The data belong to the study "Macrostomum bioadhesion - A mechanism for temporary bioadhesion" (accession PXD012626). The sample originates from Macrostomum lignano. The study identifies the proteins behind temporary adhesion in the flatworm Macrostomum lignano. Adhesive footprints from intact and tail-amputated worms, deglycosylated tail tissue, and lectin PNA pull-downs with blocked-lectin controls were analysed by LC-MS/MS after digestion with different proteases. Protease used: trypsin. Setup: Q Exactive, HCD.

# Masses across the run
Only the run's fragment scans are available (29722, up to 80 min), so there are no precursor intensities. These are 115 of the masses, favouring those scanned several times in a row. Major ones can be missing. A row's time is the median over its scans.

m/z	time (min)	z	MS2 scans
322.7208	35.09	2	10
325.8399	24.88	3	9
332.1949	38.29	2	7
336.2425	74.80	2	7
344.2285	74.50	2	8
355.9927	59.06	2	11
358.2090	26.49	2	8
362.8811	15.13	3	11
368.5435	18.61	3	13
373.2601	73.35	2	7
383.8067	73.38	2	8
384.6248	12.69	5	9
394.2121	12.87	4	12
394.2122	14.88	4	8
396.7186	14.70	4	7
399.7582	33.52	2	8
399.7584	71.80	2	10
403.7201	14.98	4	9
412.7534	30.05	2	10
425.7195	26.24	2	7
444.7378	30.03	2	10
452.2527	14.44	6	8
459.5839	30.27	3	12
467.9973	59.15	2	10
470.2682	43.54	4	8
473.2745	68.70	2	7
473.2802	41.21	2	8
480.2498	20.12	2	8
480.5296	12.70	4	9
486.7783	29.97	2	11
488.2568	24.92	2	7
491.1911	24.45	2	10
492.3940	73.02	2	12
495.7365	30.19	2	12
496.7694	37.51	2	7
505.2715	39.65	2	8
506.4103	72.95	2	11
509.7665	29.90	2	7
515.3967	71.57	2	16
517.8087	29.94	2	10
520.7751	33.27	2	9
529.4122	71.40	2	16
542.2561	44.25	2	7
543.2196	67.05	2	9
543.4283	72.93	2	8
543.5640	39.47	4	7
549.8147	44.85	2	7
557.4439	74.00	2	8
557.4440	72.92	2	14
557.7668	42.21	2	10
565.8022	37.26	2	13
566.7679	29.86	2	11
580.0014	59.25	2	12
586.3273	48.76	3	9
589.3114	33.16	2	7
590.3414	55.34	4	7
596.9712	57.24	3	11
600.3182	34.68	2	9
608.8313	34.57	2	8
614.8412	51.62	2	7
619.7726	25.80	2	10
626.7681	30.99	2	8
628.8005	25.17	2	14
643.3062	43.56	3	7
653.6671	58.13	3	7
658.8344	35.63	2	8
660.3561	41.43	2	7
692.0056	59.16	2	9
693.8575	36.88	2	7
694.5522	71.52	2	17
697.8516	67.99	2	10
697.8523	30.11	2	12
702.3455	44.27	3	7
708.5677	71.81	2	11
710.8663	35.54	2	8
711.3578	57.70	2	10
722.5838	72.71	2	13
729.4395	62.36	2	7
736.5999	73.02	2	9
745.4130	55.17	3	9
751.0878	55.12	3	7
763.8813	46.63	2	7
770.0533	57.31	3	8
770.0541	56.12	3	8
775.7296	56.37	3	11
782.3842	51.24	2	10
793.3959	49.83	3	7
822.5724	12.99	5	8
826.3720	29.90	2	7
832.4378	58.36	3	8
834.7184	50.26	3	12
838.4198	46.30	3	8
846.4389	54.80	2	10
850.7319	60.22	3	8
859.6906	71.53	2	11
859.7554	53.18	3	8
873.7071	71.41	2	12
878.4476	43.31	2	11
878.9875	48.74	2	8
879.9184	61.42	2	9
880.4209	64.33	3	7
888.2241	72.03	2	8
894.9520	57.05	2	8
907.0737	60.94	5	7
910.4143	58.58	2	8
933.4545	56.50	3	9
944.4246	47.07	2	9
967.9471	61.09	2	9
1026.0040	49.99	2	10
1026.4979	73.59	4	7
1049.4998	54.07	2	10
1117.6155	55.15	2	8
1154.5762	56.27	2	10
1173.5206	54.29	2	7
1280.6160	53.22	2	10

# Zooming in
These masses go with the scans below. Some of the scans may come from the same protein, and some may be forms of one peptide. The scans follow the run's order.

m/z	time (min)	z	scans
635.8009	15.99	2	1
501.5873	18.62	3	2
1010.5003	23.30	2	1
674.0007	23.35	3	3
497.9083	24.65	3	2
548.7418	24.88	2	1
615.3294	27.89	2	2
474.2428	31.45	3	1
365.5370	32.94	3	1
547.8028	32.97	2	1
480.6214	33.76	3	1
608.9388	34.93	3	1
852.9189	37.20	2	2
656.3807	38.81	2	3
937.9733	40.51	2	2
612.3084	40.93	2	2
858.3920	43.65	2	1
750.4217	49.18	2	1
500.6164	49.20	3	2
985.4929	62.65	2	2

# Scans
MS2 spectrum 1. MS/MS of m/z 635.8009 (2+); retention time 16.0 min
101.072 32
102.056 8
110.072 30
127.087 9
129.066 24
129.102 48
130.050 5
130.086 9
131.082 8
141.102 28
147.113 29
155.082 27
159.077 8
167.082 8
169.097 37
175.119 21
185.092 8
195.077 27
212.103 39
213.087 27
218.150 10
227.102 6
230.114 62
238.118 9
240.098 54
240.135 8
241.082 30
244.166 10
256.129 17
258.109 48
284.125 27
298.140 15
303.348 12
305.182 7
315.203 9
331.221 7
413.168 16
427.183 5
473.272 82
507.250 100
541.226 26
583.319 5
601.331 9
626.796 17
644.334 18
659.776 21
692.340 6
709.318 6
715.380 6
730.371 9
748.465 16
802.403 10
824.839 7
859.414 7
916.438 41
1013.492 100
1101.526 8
Ranked matches:
1. QEPGEEQPASAK (99%)
Fragment annotation: 147.113 -> y1 +K; 218.150 -> y2 +A; 305.182 -> y3 +S; 473.272 -> y5 +PA; 601.331 -> y6 +Q; 730.371 -> y7 +E; 859.414 -> y8 +E; 916.438 -> y9 +G; 1013.492 -> y10 +P; 507.250 -> y10++; 258.109 -> b2 +QE; 541.226 -> b5 +PGE; 129.102 -> y1-H2O; 130.086 -> y1-NH3; 583.319 -> y6-H2O; 240.098 -> b2-H2O; 241.082 -> b2-NH3; 101.072 -> a1; 230.114 -> a2; 626.796 -> p-H2O++; 127.087 -> internal PG-CO; 131.082 -> internal AS-CO; 141.102 -> internal PA-CO; 155.082 -> internal PG; 159.077 -> internal AS; 169.097 -> internal PA; 227.102 -> internal EP; 238.118 -> internal PAS-H2O; 256.129 -> internal PAS; 284.125 -> internal EPG; 413.168 -> internal EPGE; 102.056 -> Imm-E

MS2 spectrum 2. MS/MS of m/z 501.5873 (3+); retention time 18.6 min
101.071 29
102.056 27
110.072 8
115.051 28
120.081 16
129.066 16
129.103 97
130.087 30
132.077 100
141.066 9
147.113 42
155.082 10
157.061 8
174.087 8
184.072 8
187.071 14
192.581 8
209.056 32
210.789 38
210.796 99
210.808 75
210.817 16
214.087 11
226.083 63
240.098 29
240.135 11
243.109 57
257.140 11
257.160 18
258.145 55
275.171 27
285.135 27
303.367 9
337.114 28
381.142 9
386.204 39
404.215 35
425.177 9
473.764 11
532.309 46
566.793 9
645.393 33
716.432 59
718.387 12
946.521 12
Ranked matches:
1. NQQADTEALKEQK (99%)
Fragment annotation: 147.113 -> y1 +K; 275.171 -> y2 +Q; 404.215 -> y3 +E; 532.309 -> y4 +K; 645.393 -> y5 +L; 716.432 -> y6 +A; 946.521 -> y8 +TE; 473.764 -> y8++; 566.793 -> y10++ +AD; 243.109 -> b2 +NQ; 129.103 -> y1-H2O; 130.087 -> y1-NH3; 257.160 -> y2-H2O; 258.145 -> y2-NH3; 386.204 -> y3-H2O; 226.083 -> b2-NH3; 425.177 -> b4-NH3; 101.071 -> Imm-Q; 102.056 -> Imm-E

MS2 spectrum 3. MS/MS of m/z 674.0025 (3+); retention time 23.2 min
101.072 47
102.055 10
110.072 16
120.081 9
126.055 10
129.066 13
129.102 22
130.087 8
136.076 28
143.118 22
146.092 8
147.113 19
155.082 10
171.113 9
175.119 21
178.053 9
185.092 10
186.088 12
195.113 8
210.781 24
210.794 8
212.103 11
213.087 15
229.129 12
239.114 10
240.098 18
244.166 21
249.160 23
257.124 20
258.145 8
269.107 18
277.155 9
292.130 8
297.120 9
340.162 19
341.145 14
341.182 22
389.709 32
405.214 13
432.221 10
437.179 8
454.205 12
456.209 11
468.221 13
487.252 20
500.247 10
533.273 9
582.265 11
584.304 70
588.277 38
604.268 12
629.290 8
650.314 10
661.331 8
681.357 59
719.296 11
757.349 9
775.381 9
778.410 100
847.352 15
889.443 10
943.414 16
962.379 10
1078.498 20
Ranked matches:
1. LYQQQGGPGGQQPPPPGGEK (99%)
Fragment annotation: 147.113 -> y1 +K; 487.252 -> y5; 584.304 -> y6 +P; 681.357 -> y7 +P; 341.182 -> y7++; 778.410 -> y8 +P; 389.709 -> y8++; 277.155 -> b2 +LY; 405.214 -> b3 +Q; 533.273 -> b4 +Q; 661.331 -> b5 +Q; 775.381 -> b7 +GG; 129.102 -> y1-H2O; 130.087 -> y1-NH3; 258.145 -> y2-H2O; 889.443 -> y9-NH3; 249.160 -> a2; 155.082 -> internal GP; 186.088 -> internal QG; 195.113 -> internal PP; 212.103 -> internal GGP; 229.129 -> internal QQ-CO; 257.124 -> internal QQ; 292.130 -> internal YQ; 340.162 -> internal QGGP; 341.145 -> internal PGGE; 468.221 -> internal PGGQQ; 101.072 -> Imm-Q; 102.055 -> Imm-E; 136.076 -> Imm-Y

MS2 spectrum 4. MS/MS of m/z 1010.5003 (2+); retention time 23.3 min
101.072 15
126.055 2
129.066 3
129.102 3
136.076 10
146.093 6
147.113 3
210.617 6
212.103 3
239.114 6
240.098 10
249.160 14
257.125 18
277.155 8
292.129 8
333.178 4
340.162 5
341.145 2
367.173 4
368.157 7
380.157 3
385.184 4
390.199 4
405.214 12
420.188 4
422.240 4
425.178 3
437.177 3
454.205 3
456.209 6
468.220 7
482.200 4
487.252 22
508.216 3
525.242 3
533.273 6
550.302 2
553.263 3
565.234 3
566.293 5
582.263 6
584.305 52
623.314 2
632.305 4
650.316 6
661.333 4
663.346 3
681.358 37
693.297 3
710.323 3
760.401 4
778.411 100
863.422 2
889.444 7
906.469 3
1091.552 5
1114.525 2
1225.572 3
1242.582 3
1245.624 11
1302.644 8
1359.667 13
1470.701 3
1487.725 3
The same neutral mass as scan 3, in a different charge state and at about the same time. The peaks in common include scan 3's b3, b4, b5, y1, y5, y6, y7 and y8.
Ranked matches:
1. LYQQQGGPGGQQPPPPGGEK (99%)
Fragment annotation: 147.113 -> y1 +K; 333.178 -> y3 +GE; 390.199 -> y4 +G; 487.252 -> y5 +P; 584.305 -> y6 +P; 681.358 -> y7 +P; 778.411 -> y8 +P; 906.469 -> y9 +Q; 1091.552 -> y11 +GQ; 1245.624 -> y13 +PG; 623.314 -> y13++; 1302.644 -> y14 +G; 1359.667 -> y15 +G; 1487.725 -> y16 +Q; 277.155 -> b2 +LY; 405.214 -> b3 +Q; 533.273 -> b4 +Q; 661.333 -> b5 +Q; 1114.525 -> b11; 1242.582 -> b12 +Q; 129.102 -> y1-H2O; 566.293 -> y6-H2O; 663.346 -> y7-H2O; 760.401 -> y8-H2O; 889.444 -> y9-NH3; 1470.701 -> y16-NH3; 863.422 -> y18-H2O++; 249.160 -> a2; 212.103 -> internal GGP; 257.125 -> internal QQ; 292.129 -> internal YQ; 340.162 -> internal QGGP; 341.145 -> internal PGGE; 385.184 -> internal QQQ; 420.188 -> internal YQQ; 468.220 -> internal PGGQQ; 101.072 -> Imm-Q; 136.076 -> Imm-Y

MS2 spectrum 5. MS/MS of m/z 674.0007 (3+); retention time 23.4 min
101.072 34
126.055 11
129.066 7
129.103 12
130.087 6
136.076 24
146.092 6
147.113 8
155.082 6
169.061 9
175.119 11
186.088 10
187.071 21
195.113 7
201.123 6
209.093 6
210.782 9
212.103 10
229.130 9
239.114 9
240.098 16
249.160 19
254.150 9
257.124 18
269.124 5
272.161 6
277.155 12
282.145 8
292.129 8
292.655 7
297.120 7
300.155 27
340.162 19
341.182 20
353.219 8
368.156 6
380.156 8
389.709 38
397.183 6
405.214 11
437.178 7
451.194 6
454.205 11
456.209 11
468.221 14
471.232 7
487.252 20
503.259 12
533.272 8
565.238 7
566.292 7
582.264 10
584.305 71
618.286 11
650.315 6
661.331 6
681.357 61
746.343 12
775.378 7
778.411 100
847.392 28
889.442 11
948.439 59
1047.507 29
The same precursor as scan 3 and at about the same time. Recurring here: that scan's b7, y1, y5, y6, y7, y7++, y8 and y8++.
Ranked matches:
1. LYQQQGGPGGQQPPPPGGEK (99%)
Fragment annotation: 147.113 -> y1 +K; 487.252 -> y5; 584.305 -> y6 +P; 292.655 -> y6++; 681.357 -> y7 +P; 341.182 -> y7++; 778.411 -> y8 +P; 389.709 -> y8++; 277.155 -> b2 +LY; 405.214 -> b3 +Q; 533.272 -> b4 +Q; 661.331 -> b5 +Q; 775.378 -> b7 +GG; 129.103 -> y1-H2O; 130.087 -> y1-NH3; 566.292 -> y6-H2O; 889.442 -> y9-NH3; 249.160 -> a2; 155.082 -> internal GP; 169.061 -> internal GE-H2O; 186.088 -> internal QG; 187.071 -> internal GE; 195.113 -> internal PP; 212.103 -> internal GGP; 229.130 -> internal QQ-CO; 257.124 -> internal QQ; 269.124 -> internal GGPG; 292.129 -> internal YQ; 340.162 -> internal QGGP; 468.221 -> internal PGGQQ; 503.259 -> internal PPPPGG; 101.072 -> Imm-Q; 136.076 -> Imm-Y

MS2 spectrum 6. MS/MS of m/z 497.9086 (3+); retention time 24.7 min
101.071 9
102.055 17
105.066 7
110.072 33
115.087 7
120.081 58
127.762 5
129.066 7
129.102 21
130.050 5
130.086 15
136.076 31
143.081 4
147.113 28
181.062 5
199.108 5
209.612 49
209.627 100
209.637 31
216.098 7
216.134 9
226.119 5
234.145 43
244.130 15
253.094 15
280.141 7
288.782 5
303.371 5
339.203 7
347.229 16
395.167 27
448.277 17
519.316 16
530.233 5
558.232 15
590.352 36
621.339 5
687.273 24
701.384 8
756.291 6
Ranked matches:
1. AAHDYESQAATLSK (99%)
Fragment annotation: 147.113 -> y1 +K; 234.145 -> y2 +S; 347.229 -> y3 +L; 448.277 -> y4 +T; 519.316 -> y5 +A; 590.352 -> y6 +A; 143.081 -> b2 +AA; 280.141 -> b3 +H; 395.167 -> b4 +D; 558.232 -> b5 +Y; 687.273 -> b6 +E; 129.102 -> y1-H2O; 130.086 -> y1-NH3; 216.134 -> y2-H2O; 701.384 -> y7-NH3; 756.291 -> b7-H2O; 115.087 -> a2; 530.233 -> a5; 216.098 -> internal SQ; 226.119 -> internal AAT-H2O; 244.130 -> internal AAT; 253.094 -> internal HD; 101.071 -> Imm-Q; 102.055 -> Imm-E; 110.072 -> Imm-H; 136.076 -> Imm-Y

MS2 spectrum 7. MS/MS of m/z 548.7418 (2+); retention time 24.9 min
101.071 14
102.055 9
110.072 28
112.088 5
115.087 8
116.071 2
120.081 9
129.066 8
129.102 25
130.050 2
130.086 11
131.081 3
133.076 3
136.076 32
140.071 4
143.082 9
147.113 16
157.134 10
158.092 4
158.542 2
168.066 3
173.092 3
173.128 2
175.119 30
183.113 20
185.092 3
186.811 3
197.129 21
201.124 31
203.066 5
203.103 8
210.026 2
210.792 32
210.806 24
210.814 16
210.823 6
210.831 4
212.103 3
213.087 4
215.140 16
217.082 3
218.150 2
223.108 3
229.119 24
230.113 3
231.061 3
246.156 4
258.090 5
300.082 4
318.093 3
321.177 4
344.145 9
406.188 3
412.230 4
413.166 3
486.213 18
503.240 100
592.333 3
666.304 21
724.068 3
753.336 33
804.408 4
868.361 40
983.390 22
Ranked matches:
1. LDDSYPC(+57.02)AR (99%)
Fragment annotation: 175.119 -> y1 +R; 246.156 -> y2 +A; 406.188 -> y3 +C(+57.02); 503.240 -> y4 +P; 666.304 -> y5 +Y; 753.336 -> y6 +S; 868.361 -> y7 +D; 983.390 -> y8 +D; 229.119 -> b2 +LD; 344.145 -> b3 +D; 158.092 -> y1-NH3; 486.213 -> y4-NH3; 413.166 -> b4-H2O; 201.124 -> a2; 203.066 -> internal DS; 231.061 -> internal DD; 258.090 -> internal PC(+57.02); 300.082 -> internal DDS-H2O; 318.093 -> internal DDS; 112.088 -> Imm-R-NH3; 136.076 -> Imm-Y

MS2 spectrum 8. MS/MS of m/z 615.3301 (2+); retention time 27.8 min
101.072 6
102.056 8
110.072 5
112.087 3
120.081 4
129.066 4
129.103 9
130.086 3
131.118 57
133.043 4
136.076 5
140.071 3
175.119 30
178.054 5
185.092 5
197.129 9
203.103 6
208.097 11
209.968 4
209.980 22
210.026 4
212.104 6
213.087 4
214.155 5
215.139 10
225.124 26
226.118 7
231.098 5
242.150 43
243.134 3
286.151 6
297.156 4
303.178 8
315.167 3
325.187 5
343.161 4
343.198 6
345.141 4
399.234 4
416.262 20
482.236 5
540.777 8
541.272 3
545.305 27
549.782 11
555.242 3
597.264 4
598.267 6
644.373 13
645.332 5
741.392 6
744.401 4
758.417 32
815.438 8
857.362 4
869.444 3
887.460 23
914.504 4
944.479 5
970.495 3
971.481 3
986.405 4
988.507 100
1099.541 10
Ranked matches:
1. LQTENVELQR (99%)
Fragment annotation: 175.119 -> y1 +R; 303.178 -> y2 +Q; 416.262 -> y3 +L; 545.305 -> y4 +E; 644.373 -> y5 +V; 758.417 -> y6 +N; 887.460 -> y7 +E; 988.507 -> y8 +T; 242.150 -> b2 +LQ; 343.198 -> b3 +T; 286.151 -> y2-NH3; 399.234 -> y3-NH3; 741.392 -> y6-NH3; 869.444 -> y7-H2O; 970.495 -> y8-H2O; 971.481 -> y8-NH3; 1099.541 -> y9-NH3; 549.782 -> y9-H2O++; 225.124 -> b2-NH3; 325.187 -> b3-H2O; 214.155 -> a2; 203.103 -> internal TE-CO; 213.087 -> internal TE-H2O; 215.139 -> internal EL-CO; 231.098 -> internal TE; 243.134 -> internal EL; 343.161 -> internal ENV; 345.141 -> internal TEN; 101.072 -> Imm-Q; 102.056 -> Imm-E; 112.087 -> Imm-R-NH3

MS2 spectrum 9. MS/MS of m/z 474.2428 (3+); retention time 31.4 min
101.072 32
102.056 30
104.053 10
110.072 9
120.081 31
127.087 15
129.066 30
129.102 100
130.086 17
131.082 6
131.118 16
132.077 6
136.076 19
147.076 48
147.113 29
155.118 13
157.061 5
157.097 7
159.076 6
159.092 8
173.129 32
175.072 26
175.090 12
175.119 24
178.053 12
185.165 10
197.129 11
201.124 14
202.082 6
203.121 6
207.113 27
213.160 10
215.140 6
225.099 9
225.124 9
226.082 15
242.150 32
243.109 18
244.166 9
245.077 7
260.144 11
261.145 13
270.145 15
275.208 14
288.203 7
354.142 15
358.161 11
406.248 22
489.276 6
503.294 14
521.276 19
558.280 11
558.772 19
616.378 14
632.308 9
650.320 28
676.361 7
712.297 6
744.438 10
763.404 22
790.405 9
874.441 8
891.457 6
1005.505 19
Ranked matches:
1. SSLQNQLEDMKK (99%)
Fragment annotation: 147.113 -> y1 +K; 275.208 -> y2 +K; 406.248 -> y3 +M; 521.276 -> y4 +D; 261.145 -> y4++; 650.320 -> y5 +E; 763.404 -> y6 +L; 891.457 -> y7 +Q; 1005.505 -> y8 +N; 175.072 -> b2 +SS; 129.102 -> y1-H2O; 130.086 -> y1-NH3; 632.308 -> y5-H2O; 874.441 -> y7-NH3; 558.280 -> y9-H2O++; 558.772 -> y9-NH3++; 157.061 -> b2-H2O; 270.145 -> b3-H2O; 147.076 -> a2; 358.161 -> internal LED; 101.072 -> Imm-Q; 102.056 -> Imm-E; 104.053 -> Imm-M

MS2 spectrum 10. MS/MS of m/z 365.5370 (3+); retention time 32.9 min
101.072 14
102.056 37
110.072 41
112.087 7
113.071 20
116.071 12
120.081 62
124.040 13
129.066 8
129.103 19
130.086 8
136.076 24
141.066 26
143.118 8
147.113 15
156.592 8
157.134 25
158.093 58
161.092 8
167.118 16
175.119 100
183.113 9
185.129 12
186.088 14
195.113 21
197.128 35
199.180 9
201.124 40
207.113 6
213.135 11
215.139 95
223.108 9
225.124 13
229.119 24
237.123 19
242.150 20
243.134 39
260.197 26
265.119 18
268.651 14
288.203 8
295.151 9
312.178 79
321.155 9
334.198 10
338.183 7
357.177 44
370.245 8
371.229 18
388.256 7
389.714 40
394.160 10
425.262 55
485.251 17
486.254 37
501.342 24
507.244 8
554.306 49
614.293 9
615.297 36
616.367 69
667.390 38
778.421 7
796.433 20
Ranked matches:
1. NALELEIHR (99%)
Fragment annotation: 175.119 -> y1 +R; 312.178 -> y2 +H; 156.592 -> y2++; 425.262 -> y3 +I; 213.135 -> y3++; 554.306 -> y4 +E; 667.390 -> y5 +L; 334.198 -> y5++; 796.433 -> y6 +E; 186.088 -> b2 +NA; 295.151 -> y2-NH3; 268.651 -> y4-H2O++; 778.421 -> y6-H2O; 389.714 -> y6-H2O++; 158.093 -> a2; 102.056 -> Imm-E; 110.072 -> Imm-H; 112.087 -> Imm-R-NH3

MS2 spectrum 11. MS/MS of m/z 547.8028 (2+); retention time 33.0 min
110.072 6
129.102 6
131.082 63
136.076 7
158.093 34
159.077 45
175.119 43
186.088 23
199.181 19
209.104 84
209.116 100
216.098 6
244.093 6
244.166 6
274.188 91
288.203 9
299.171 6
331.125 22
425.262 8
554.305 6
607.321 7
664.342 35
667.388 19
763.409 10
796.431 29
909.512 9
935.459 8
Same neutral mass as scan 10, at another charge and at about the same time. The peaks in common include scan 10's b2, y1, y3, y4, y5 and y6.
Ranked matches:
1. NALELEIHR (99%)
Fragment annotation: 175.119 -> y1 +R; 425.262 -> y3 +IH; 554.305 -> y4 +E; 667.388 -> y5 +L; 796.431 -> y6 +E; 909.512 -> y7 +L; 186.088 -> b2 +NA; 299.171 -> b3 +L; 158.093 -> a2; 110.072 -> Imm-H
Apparently also in the isolation window: SAGDVGFADVR, 2+, precursor 547.27. Ions: 159.077 -> b2; 216.098 -> b3; 274.188 -> y2; 331.125 -> b4; 607.321 -> y5; 664.342 -> y6; 763.409 -> y7; 935.459 -> y9

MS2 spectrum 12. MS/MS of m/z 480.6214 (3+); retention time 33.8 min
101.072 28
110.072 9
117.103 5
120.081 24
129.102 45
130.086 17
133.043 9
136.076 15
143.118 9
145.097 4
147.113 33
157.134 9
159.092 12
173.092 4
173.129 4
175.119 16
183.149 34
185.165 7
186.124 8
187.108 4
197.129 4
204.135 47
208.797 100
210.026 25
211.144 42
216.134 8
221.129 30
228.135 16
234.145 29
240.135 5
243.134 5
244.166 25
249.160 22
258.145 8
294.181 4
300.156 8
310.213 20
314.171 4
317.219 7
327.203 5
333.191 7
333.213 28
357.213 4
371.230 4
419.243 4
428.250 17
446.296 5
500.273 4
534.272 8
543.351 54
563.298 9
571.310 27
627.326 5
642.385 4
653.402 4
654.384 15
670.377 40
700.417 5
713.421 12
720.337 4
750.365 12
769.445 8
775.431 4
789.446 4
Ranked matches:
1. KELEAVVQPIVSK (99%)
Fragment annotation: 147.113 -> y1 +K; 234.145 -> y2 +S; 333.213 -> y3 +V; 446.296 -> y4 +I; 543.351 -> y5 +P; 357.213 -> y10+++; 258.145 -> b2 +KE; 371.230 -> b3 +L; 500.273 -> b4 +E; 571.310 -> b5 +A; 670.377 -> b6 +V; 769.445 -> b7 +V; 129.102 -> y1-H2O; 130.086 -> y1-NH3; 216.134 -> y2-H2O; 653.402 -> y6-H2O; 654.384 -> y6-NH3; 327.203 -> y6-H2O++; 240.135 -> b2-H2O; 642.385 -> a6; 300.156 -> internal EAV; 310.213 -> internal PIV; 314.171 -> internal LEA; 101.072 -> Imm-Q

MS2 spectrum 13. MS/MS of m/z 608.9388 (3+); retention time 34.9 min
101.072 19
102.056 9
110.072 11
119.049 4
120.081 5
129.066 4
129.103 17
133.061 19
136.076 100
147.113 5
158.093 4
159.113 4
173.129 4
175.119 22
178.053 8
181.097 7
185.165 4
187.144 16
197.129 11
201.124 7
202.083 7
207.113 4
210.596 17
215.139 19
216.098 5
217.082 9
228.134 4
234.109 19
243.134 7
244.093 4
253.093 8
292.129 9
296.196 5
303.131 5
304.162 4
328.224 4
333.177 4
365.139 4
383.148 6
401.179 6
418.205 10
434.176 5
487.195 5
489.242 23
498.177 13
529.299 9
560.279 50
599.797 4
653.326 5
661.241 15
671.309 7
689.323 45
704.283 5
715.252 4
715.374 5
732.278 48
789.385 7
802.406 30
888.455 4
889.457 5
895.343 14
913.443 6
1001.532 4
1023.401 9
Ranked matches:
1. NMHDYAYQLEAANER (99%)
Fragment annotation: 175.119 -> y1 +R; 304.162 -> y2 +E; 418.205 -> y3 +N; 489.242 -> y4 +A; 560.279 -> y5 +A; 689.323 -> y6 +E; 802.406 -> y7 +L; 383.148 -> b3 +NMH; 498.177 -> b4 +D; 661.241 -> b5 +Y; 732.278 -> b6 +A; 895.343 -> b7 +Y; 1023.401 -> b8 +Q; 158.093 -> y1-NH3; 401.179 -> y3-NH3; 671.309 -> y6-H2O; 913.443 -> y8-NH3; 365.139 -> b3-H2O; 715.252 -> b6-NH3; 704.283 -> a6; 215.139 -> internal LE-CO; 216.098 -> internal NE-CO; 243.134 -> internal LE; 244.093 -> internal NE; 253.093 -> internal HD; 292.129 -> internal YQ; 487.195 -> internal HDYA; 101.072 -> Imm-Q; 102.056 -> Imm-E; 110.072 -> Imm-H; 136.076 -> Imm-Y

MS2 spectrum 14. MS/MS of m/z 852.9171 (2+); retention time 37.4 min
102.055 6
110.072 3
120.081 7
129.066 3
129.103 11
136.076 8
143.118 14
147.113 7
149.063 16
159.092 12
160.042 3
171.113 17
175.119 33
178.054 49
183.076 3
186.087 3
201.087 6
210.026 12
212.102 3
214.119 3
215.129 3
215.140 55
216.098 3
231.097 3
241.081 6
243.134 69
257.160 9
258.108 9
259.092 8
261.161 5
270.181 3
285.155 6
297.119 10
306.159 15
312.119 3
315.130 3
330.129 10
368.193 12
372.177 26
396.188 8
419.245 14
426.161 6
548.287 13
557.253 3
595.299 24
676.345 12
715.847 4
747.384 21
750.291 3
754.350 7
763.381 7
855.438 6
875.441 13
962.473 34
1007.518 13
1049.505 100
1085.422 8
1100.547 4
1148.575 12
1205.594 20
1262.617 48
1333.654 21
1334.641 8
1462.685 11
Ranked matches:
1. LEEAGGVSSQAQELMR (99%)
Fragment annotation: 175.119 -> y1 +R; 306.159 -> y2 +M; 419.245 -> y3 +L; 548.287 -> y4 +E; 676.345 -> y5 +Q; 747.384 -> y6 +A; 875.441 -> y7 +Q; 962.473 -> y8 +S; 1049.505 -> y9 +S; 1148.575 -> y10 +V; 1205.594 -> y11 +G; 1262.617 -> y12 +G; 1333.654 -> y13 +A; 1462.685 -> y14 +E; 243.134 -> b2 +LE; 372.177 -> b3 +E; 557.253 -> b6 +AGG; 215.140 -> a2; 129.066 -> internal AG; 183.076 -> internal EA-H2O; 186.087 -> internal AGG; 201.087 -> internal EA; 214.119 -> internal GGV; 216.098 -> internal SQ; 231.097 -> internal EE-CO; 241.081 -> internal EE-H2O; 258.108 -> internal QE; 259.092 -> internal EE; 285.155 -> internal AGGV; 312.119 -> internal EEA-H2O; 315.130 -> internal EAGG; 330.129 -> internal EEA; 102.055 -> Imm-E

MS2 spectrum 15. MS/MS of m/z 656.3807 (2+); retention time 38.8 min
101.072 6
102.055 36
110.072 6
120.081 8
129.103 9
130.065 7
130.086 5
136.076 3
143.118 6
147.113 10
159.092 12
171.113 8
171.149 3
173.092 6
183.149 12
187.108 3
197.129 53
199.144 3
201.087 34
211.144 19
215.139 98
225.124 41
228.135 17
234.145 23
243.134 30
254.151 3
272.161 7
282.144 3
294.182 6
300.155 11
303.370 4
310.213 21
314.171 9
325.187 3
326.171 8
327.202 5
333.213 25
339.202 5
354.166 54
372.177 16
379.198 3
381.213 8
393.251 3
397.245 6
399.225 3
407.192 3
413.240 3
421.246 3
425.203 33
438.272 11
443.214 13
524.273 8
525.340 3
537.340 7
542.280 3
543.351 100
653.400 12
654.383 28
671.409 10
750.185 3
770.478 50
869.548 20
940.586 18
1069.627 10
Relative to scan 12, this peptide measures about 128.10 Da lighter. The peaks in common include scan 12's y1, y2, y3 and y5. Moved by the same mass: scan 12's b3 to 243.134 (b2 here), b4 to 372.177 (b3 here), b5 to 443.214 (b4 here), b6 to 542.280 (b5 here).
Ranked matches:
1. ELEAVVQPIVSK (99%)
Fragment annotation: 147.113 -> y1 +K; 234.145 -> y2 +S; 333.213 -> y3 +V; 543.351 -> y5 +PI; 671.409 -> y6 +Q; 770.478 -> y7 +V; 869.548 -> y8 +V; 940.586 -> y9 +A; 1069.627 -> y10 +E; 243.134 -> b2 +EL; 372.177 -> b3 +E; 443.214 -> b4 +A; 542.280 -> b5 +V; 129.103 -> y1-H2O; 130.086 -> y1-NH3; 525.340 -> y5-H2O; 653.400 -> y6-H2O; 654.383 -> y6-NH3; 327.202 -> y6-H2O++; 225.124 -> b2-H2O; 354.166 -> b3-H2O; 425.203 -> b4-H2O; 524.273 -> b5-H2O; 102.055 -> a1; 215.139 -> a2; 143.118 -> internal AV-CO; 171.113 -> internal AV; 171.149 -> internal VV-CO; 173.092 -> internal EA-CO; 183.149 -> internal PI-CO; 187.108 -> internal VS; 199.144 -> internal VV; 201.087 -> internal EA; 211.144 -> internal PI; 228.135 -> internal VQ; 282.144 -> internal EAV-H2O; 300.155 -> internal EAV; 310.213 -> internal PIV; 314.171 -> internal LEA; 325.187 -> internal VQP; 339.202 -> internal QPI; 397.245 -> internal PIVS; 399.225 -> internal EAVV; 413.240 -> internal LEAV; 438.272 -> internal VQPI; 101.072 -> Imm-Q

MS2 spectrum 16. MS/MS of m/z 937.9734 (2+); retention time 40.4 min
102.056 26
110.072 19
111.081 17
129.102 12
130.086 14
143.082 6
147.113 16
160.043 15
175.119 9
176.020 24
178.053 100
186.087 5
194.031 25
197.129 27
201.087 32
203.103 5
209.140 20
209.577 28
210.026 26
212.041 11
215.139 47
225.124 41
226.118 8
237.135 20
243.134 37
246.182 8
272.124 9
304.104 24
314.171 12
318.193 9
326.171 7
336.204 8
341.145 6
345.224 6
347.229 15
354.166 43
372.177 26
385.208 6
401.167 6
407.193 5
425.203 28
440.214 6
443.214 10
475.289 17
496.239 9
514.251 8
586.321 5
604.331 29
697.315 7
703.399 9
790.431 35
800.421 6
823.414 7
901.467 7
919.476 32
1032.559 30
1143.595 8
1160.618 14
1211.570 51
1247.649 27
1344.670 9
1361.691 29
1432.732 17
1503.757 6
Ranked matches:
1. ELEAANSQLESVEQTVK (99%)
Fragment annotation: 147.113 -> y1 +K; 246.182 -> y2 +V; 347.229 -> y3 +T; 475.289 -> y4 +Q; 604.331 -> y5 +E; 703.399 -> y6 +V; 790.431 -> y7 +S; 919.476 -> y8 +E; 1032.559 -> y9 +L; 1160.618 -> y10 +Q; 1247.649 -> y11 +S; 1361.691 -> y12 +N; 1432.732 -> y13 +A; 1503.757 -> y14 +A; 243.134 -> b2 +EL; 372.177 -> b3 +E; 443.214 -> b4 +A; 514.251 -> b5 +A; 129.102 -> y1-H2O; 130.086 -> y1-NH3; 586.321 -> y5-H2O; 901.467 -> y8-H2O; 1143.595 -> y10-NH3; 1344.670 -> y12-NH3; 225.124 -> b2-H2O; 354.166 -> b3-H2O; 425.203 -> b4-H2O; 496.239 -> b5-H2O; 697.315 -> b7-H2O; 102.056 -> a1; 215.139 -> a2; 143.082 -> internal AA; 186.087 -> internal AN; 201.087 -> internal EA; 272.124 -> internal EAA; 314.171 -> internal LEA; 385.208 -> internal LEAA

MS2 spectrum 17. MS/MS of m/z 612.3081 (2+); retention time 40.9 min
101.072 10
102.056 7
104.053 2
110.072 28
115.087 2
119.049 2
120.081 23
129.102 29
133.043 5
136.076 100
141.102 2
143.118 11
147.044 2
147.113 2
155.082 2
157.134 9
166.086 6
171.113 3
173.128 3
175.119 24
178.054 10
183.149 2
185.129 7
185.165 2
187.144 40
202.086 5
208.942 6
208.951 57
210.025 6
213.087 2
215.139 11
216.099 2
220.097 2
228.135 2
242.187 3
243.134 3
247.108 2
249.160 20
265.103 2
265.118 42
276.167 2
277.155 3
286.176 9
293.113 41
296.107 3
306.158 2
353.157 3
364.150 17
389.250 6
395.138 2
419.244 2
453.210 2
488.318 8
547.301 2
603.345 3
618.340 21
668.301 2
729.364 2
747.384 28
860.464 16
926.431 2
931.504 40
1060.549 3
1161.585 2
Ranked matches:
1. YEALEAQLMR (99%)
Fragment annotation: 175.119 -> y1 +R; 306.158 -> y2 +M; 419.244 -> y3 +L; 547.301 -> y4 +Q; 618.340 -> y5 +A; 747.384 -> y6 +E; 860.464 -> y7 +L; 931.504 -> y8 +A; 1060.549 -> y9 +E; 293.113 -> b2 +YE; 364.150 -> b3 +A; 729.364 -> y6-H2O; 265.118 -> a2; 157.134 -> internal AL-CO; 185.129 -> internal AL; 215.139 -> internal LE-CO; 243.134 -> internal LE; 101.072 -> Imm-Q; 102.056 -> Imm-E; 104.053 -> Imm-M; 136.076 -> Imm-Y

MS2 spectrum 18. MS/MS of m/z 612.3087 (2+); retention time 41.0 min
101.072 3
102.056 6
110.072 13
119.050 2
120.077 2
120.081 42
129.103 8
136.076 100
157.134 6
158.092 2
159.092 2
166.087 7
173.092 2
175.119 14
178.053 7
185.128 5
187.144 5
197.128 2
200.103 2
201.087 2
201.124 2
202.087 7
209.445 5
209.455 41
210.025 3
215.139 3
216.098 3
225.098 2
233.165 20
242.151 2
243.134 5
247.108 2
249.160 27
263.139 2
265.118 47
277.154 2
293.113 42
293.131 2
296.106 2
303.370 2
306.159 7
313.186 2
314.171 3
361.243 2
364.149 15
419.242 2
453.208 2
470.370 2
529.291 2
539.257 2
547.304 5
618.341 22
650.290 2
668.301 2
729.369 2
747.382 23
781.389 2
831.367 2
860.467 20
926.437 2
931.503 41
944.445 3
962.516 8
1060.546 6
Same precursor as scan 17 and at about the same time. Recurring here: scan 17's y2, y3, y4, y5, y6, y7, y8 and y9.
Ranked matches:
1. YEALEAQLMR (99%)
Fragment annotation: 175.119 -> y1 +R; 306.159 -> y2 +M; 419.242 -> y3 +L; 547.304 -> y4 +Q; 618.341 -> y5 +A; 747.382 -> y6 +E; 860.467 -> y7 +L; 931.503 -> y8 +A; 1060.546 -> y9 +E; 293.113 -> b2 +YE; 364.149 -> b3 +A; 158.092 -> y1-NH3; 529.291 -> y4-H2O; 729.369 -> y6-H2O; 265.118 -> a2; 157.134 -> internal AL-CO; 173.092 -> internal EA-CO; 185.128 -> internal AL; 200.103 -> internal AQ; 201.087 -> internal EA; 215.139 -> internal LE-CO; 242.151 -> internal QL; 243.134 -> internal LE; 313.186 -> internal AQL; 314.171 -> internal EAL; 101.072 -> Imm-Q; 102.056 -> Imm-E; 136.076 -> Imm-Y

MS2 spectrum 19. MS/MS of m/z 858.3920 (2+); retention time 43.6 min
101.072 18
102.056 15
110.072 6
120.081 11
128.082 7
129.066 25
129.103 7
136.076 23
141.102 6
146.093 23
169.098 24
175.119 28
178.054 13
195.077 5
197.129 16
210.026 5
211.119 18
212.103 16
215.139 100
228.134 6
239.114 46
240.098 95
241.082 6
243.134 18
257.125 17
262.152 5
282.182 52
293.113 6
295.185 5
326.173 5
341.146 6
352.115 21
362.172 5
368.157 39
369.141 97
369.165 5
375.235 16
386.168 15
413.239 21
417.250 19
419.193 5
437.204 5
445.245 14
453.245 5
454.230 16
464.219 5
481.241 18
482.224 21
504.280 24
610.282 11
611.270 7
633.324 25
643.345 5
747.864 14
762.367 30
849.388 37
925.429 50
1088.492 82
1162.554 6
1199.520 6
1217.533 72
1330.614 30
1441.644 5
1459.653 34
Ranked matches:
1. QQEIEYYEEELSR (99%)
Fragment annotation: 175.119 -> y1 +R; 262.152 -> y2 +S; 375.235 -> y3 +L; 504.280 -> y4 +E; 633.324 -> y5 +E; 762.367 -> y6 +E; 925.429 -> y7 +Y; 1088.492 -> y8 +Y; 1217.533 -> y9 +E; 1330.614 -> y10 +I; 1459.653 -> y11 +E; 257.125 -> b2 +QQ; 386.168 -> b3 +E; 1199.520 -> y9-H2O; 1441.644 -> y11-H2O; 239.114 -> b2-H2O; 240.098 -> b2-NH3; 368.157 -> b3-H2O; 369.141 -> b3-NH3; 481.241 -> b4-H2O; 482.224 -> b4-NH3; 610.282 -> b5-H2O; 611.270 -> b5-NH3; 101.072 -> a1; 849.388 -> p-H2O++; 215.139 -> internal EI-CO; 243.134 -> internal EI; 293.113 -> internal EY; 102.056 -> Imm-E; 136.076 -> Imm-Y

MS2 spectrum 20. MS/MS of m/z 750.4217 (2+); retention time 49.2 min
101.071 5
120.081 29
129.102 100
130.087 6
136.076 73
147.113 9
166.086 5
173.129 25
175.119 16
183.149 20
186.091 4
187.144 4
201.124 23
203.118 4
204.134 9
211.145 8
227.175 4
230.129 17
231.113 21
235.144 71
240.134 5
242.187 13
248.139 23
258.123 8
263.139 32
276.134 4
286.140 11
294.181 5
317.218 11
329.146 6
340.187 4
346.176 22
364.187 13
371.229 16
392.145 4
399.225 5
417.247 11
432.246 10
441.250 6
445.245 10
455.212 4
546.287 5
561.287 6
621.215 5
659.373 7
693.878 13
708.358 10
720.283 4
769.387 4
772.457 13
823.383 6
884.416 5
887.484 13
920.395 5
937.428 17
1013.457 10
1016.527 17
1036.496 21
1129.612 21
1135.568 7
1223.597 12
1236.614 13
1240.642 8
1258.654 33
Ranked matches:
1. IKELEDLLEIER (99%)
Fragment annotation: 175.119 -> y1 +R; 417.247 -> y3 +IE; 546.287 -> y4 +E; 659.373 -> y5 +L; 772.457 -> y6 +L; 887.484 -> y7 +D; 1016.527 -> y8 +E; 1129.612 -> y9 +L; 1258.654 -> y10 +E; 693.878 -> y11++ +K; 242.187 -> b2 +IK; 371.229 -> b3 +E; 1240.642 -> y10-H2O
Apparently also in the isolation window: YVTVVNDFEDLGK, 2+, precursor 749.87. Ions: 147.113 -> y1; 204.134 -> y2; 263.139 -> b2; 317.218 -> y3; 364.187 -> b3; 432.246 -> y4; 561.287 -> y5; 708.358 -> y6; 823.383 -> y7; 937.428 -> y8; 1036.496 -> y9; 1135.568 -> y10; 1236.614 -> y11

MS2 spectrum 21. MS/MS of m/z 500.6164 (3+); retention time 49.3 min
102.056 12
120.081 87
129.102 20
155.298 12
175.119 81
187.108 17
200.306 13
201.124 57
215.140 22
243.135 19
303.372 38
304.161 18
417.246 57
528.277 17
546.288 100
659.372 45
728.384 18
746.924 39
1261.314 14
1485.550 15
The same neutral mass as scan 20, in a different charge state and at about the same time. Shared peaks include scan 20's y1, y3, y4 and y5.
Ranked matches:
1. IKELEDLLEIER (98%)
Fragment annotation: 175.119 -> y1 +R; 304.161 -> y2 +E; 417.246 -> y3 +I; 546.288 -> y4 +E; 659.372 -> y5 +L; 728.384 -> b6; 528.277 -> y4-H2O; 215.140 -> internal EL-CO; 243.135 -> internal EL; 102.056 -> Imm-E

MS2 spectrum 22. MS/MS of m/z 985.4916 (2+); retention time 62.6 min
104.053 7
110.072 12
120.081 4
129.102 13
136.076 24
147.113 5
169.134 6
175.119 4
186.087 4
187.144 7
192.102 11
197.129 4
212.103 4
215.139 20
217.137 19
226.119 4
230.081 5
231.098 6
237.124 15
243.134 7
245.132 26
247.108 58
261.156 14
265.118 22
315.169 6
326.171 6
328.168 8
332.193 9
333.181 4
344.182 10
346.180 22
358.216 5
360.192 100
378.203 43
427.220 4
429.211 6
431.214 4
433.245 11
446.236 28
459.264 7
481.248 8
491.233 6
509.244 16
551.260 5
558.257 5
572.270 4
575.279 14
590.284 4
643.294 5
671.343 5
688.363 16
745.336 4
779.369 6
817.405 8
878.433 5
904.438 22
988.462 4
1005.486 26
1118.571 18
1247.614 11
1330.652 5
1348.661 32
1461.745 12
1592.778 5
Ranked matches:
1. YTLMITELTSELENANK (99%)
Fragment annotation: 147.113 -> y1 +K; 261.156 -> y2 +N; 332.193 -> y3 +A; 446.236 -> y4 +N; 575.279 -> y5 +E; 688.363 -> y6 +L; 817.405 -> y7 +E; 904.438 -> y8 +S; 1005.486 -> y9 +T; 1118.571 -> y10 +L; 1247.614 -> y11 +E; 1348.661 -> y12 +T; 1461.745 -> y13 +I; 1592.778 -> y14 +M; 265.118 -> b2 +YT; 378.203 -> b3 +L; 509.244 -> b4 +M; 129.102 -> y1-H2O; 315.169 -> y3-NH3; 429.211 -> y4-NH3; 558.257 -> y5-NH3; 671.343 -> y6-NH3; 988.462 -> y9-NH3; 1330.652 -> y12-H2O; 247.108 -> b2-H2O; 360.192 -> b3-H2O; 491.233 -> b4-H2O; 237.124 -> a2; 481.248 -> a4; 186.087 -> internal NA; 187.144 -> internal TL-CO; 197.129 -> internal TL-H2O; 215.139 -> internal TL; 217.137 -> internal LM-CO; 231.098 -> internal TE; 243.134 -> internal EL; 245.132 -> internal LM; 326.171 -> internal ITE-H2O; 328.168 -> internal TLM-H2O; 344.182 -> internal ITE; 346.180 -> internal TLM; 358.216 -> internal LMI; 431.214 -> internal ELTS; 459.264 -> internal TLMI; 104.053 -> Imm-M; 136.076 -> Imm-Y

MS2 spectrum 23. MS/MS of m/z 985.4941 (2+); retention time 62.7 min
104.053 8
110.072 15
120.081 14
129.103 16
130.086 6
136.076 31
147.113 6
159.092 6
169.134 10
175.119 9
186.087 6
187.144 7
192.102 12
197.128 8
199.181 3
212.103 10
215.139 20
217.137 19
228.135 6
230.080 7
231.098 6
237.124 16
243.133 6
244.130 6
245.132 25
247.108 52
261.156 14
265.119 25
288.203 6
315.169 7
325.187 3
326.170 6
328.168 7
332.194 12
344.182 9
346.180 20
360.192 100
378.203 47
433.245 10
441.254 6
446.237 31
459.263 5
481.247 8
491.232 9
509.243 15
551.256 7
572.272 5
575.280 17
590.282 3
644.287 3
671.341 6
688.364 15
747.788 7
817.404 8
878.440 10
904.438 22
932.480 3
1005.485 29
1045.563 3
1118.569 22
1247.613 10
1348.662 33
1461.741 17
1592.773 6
The same precursor as scan 22 and at about the same time. The peaks in common include that scan's y7, y8, y9, y10, y11, y12, y13 and y14.
Ranked matches:
1. YTLMITELTSELENANK (99%)
Fragment annotation: 147.113 -> y1 +K; 261.156 -> y2 +N; 332.194 -> y3 +A; 446.237 -> y4 +N; 575.280 -> y5 +E; 688.364 -> y6 +L; 817.404 -> y7 +E; 904.438 -> y8 +S; 1005.485 -> y9 +T; 1118.569 -> y10 +L; 1247.613 -> y11 +E; 1348.662 -> y12 +T; 1461.741 -> y13 +I; 1592.773 -> y14 +M; 265.119 -> b2 +YT; 378.203 -> b3 +L; 509.243 -> b4 +M; 129.103 -> y1-H2O; 130.086 -> y1-NH3; 244.130 -> y2-NH3; 315.169 -> y3-NH3; 671.341 -> y6-NH3; 247.108 -> b2-H2O; 360.192 -> b3-H2O; 491.232 -> b4-H2O; 237.124 -> a2; 481.247 -> a4; 186.087 -> internal NA; 187.144 -> internal TL-CO; 197.128 -> internal TL-H2O; 215.139 -> internal TL; 217.137 -> internal LM-CO; 231.098 -> internal TE; 243.133 -> internal EL; 245.132 -> internal LM; 326.170 -> internal ITE-H2O; 328.168 -> internal TLM-H2O; 344.182 -> internal ITE; 346.180 -> internal TLM; 459.263 -> internal TLMI; 104.053 -> Imm-M; 136.076 -> Imm-Y

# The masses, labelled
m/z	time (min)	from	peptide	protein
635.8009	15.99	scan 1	QEPGEEQPASAK	Nucleolar protein 58 (A0A267GGX3)
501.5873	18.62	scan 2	NQQADTEALKEQK	BiP (A0A1I8H5I1)
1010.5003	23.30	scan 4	LYQQQGGPGGQQPPPPGGEK	BiP (A0A1I8H5I1)
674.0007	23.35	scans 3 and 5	LYQQQGGPGGQQPPPPGGEK	BiP (A0A1I8H5I1)
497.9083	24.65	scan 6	AAHDYESQAATLSK	Paramyosin (A0A1I8H9N2)
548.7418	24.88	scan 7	LDDSYPC(+57.02)AR	KH_dom_type_1 domain-containing protein (A0A1I8GCA0)
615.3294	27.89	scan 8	LQTENVELQR	Paramyosin (A0A1I8H9N2)
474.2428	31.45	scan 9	SSLQNQLEDMKK	Paramyosin (A0A1I8H9N2)
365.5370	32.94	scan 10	NALELEIHR	KH_dom_type_1 domain-containing protein (A0A1I8GCA0)
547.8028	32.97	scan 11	NALELEIHR	KH_dom_type_1 domain-containing protein (A0A1I8GCA0)
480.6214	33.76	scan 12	KELEAVVQPIVSK	BiP (A0A1I8H5I1)
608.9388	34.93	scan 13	NMHDYAYQLEAANER	Paramyosin (A0A1I8H9N2)
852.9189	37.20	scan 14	LEEAGGVSSQAQELMR	Paramyosin (A0A1I8H9N2)
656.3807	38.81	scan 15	ELEAVVQPIVSK	BiP (A0A1I8H5I1)
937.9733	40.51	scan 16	ELEAANSQLESVEQTVK	Paramyosin (A0A1I8H9N2)
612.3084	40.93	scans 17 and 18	YEALEAQLMR	Paramyosin (A0A1I8H9N2)
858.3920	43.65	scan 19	QQEIEYYEEELSR	KH_dom_type_1 domain-containing protein (A0A1I8GCA0)
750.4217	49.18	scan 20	IKELEDLLEIER	Paramyosin (A0A1I8H9N2)
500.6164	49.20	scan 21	IKELEDLLEIER	Paramyosin (A0A1I8H9N2)
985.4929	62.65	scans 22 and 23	YTLMITELTSELENANK	Paramyosin (A0A1I8H9N2)

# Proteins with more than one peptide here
- Scans 2, 3, 4, 5, 12 and 15: 4 peptides of BiP (A0A1I8H5I1). These scans cover residues 627-672 of its 679 residues.
- Scans 6, 8, 9, 13, 14, 16, 17, 18, 20, 21, 22 and 23: 9 peptides of Paramyosin (A0A1I8H9N2). These scans cover residues 1192-1203, 1212-1242, 1254-1270, 1273-1289, 1326-1335, 1357-1380 and 1383-1394 of its 2028 residues.
- Scans 7, 10, 11 and 19: 3 peptides of KH_dom_type_1 domain-containing protein (A0A1I8GCA0). These scans cover residues 30-60 of its 346 residues.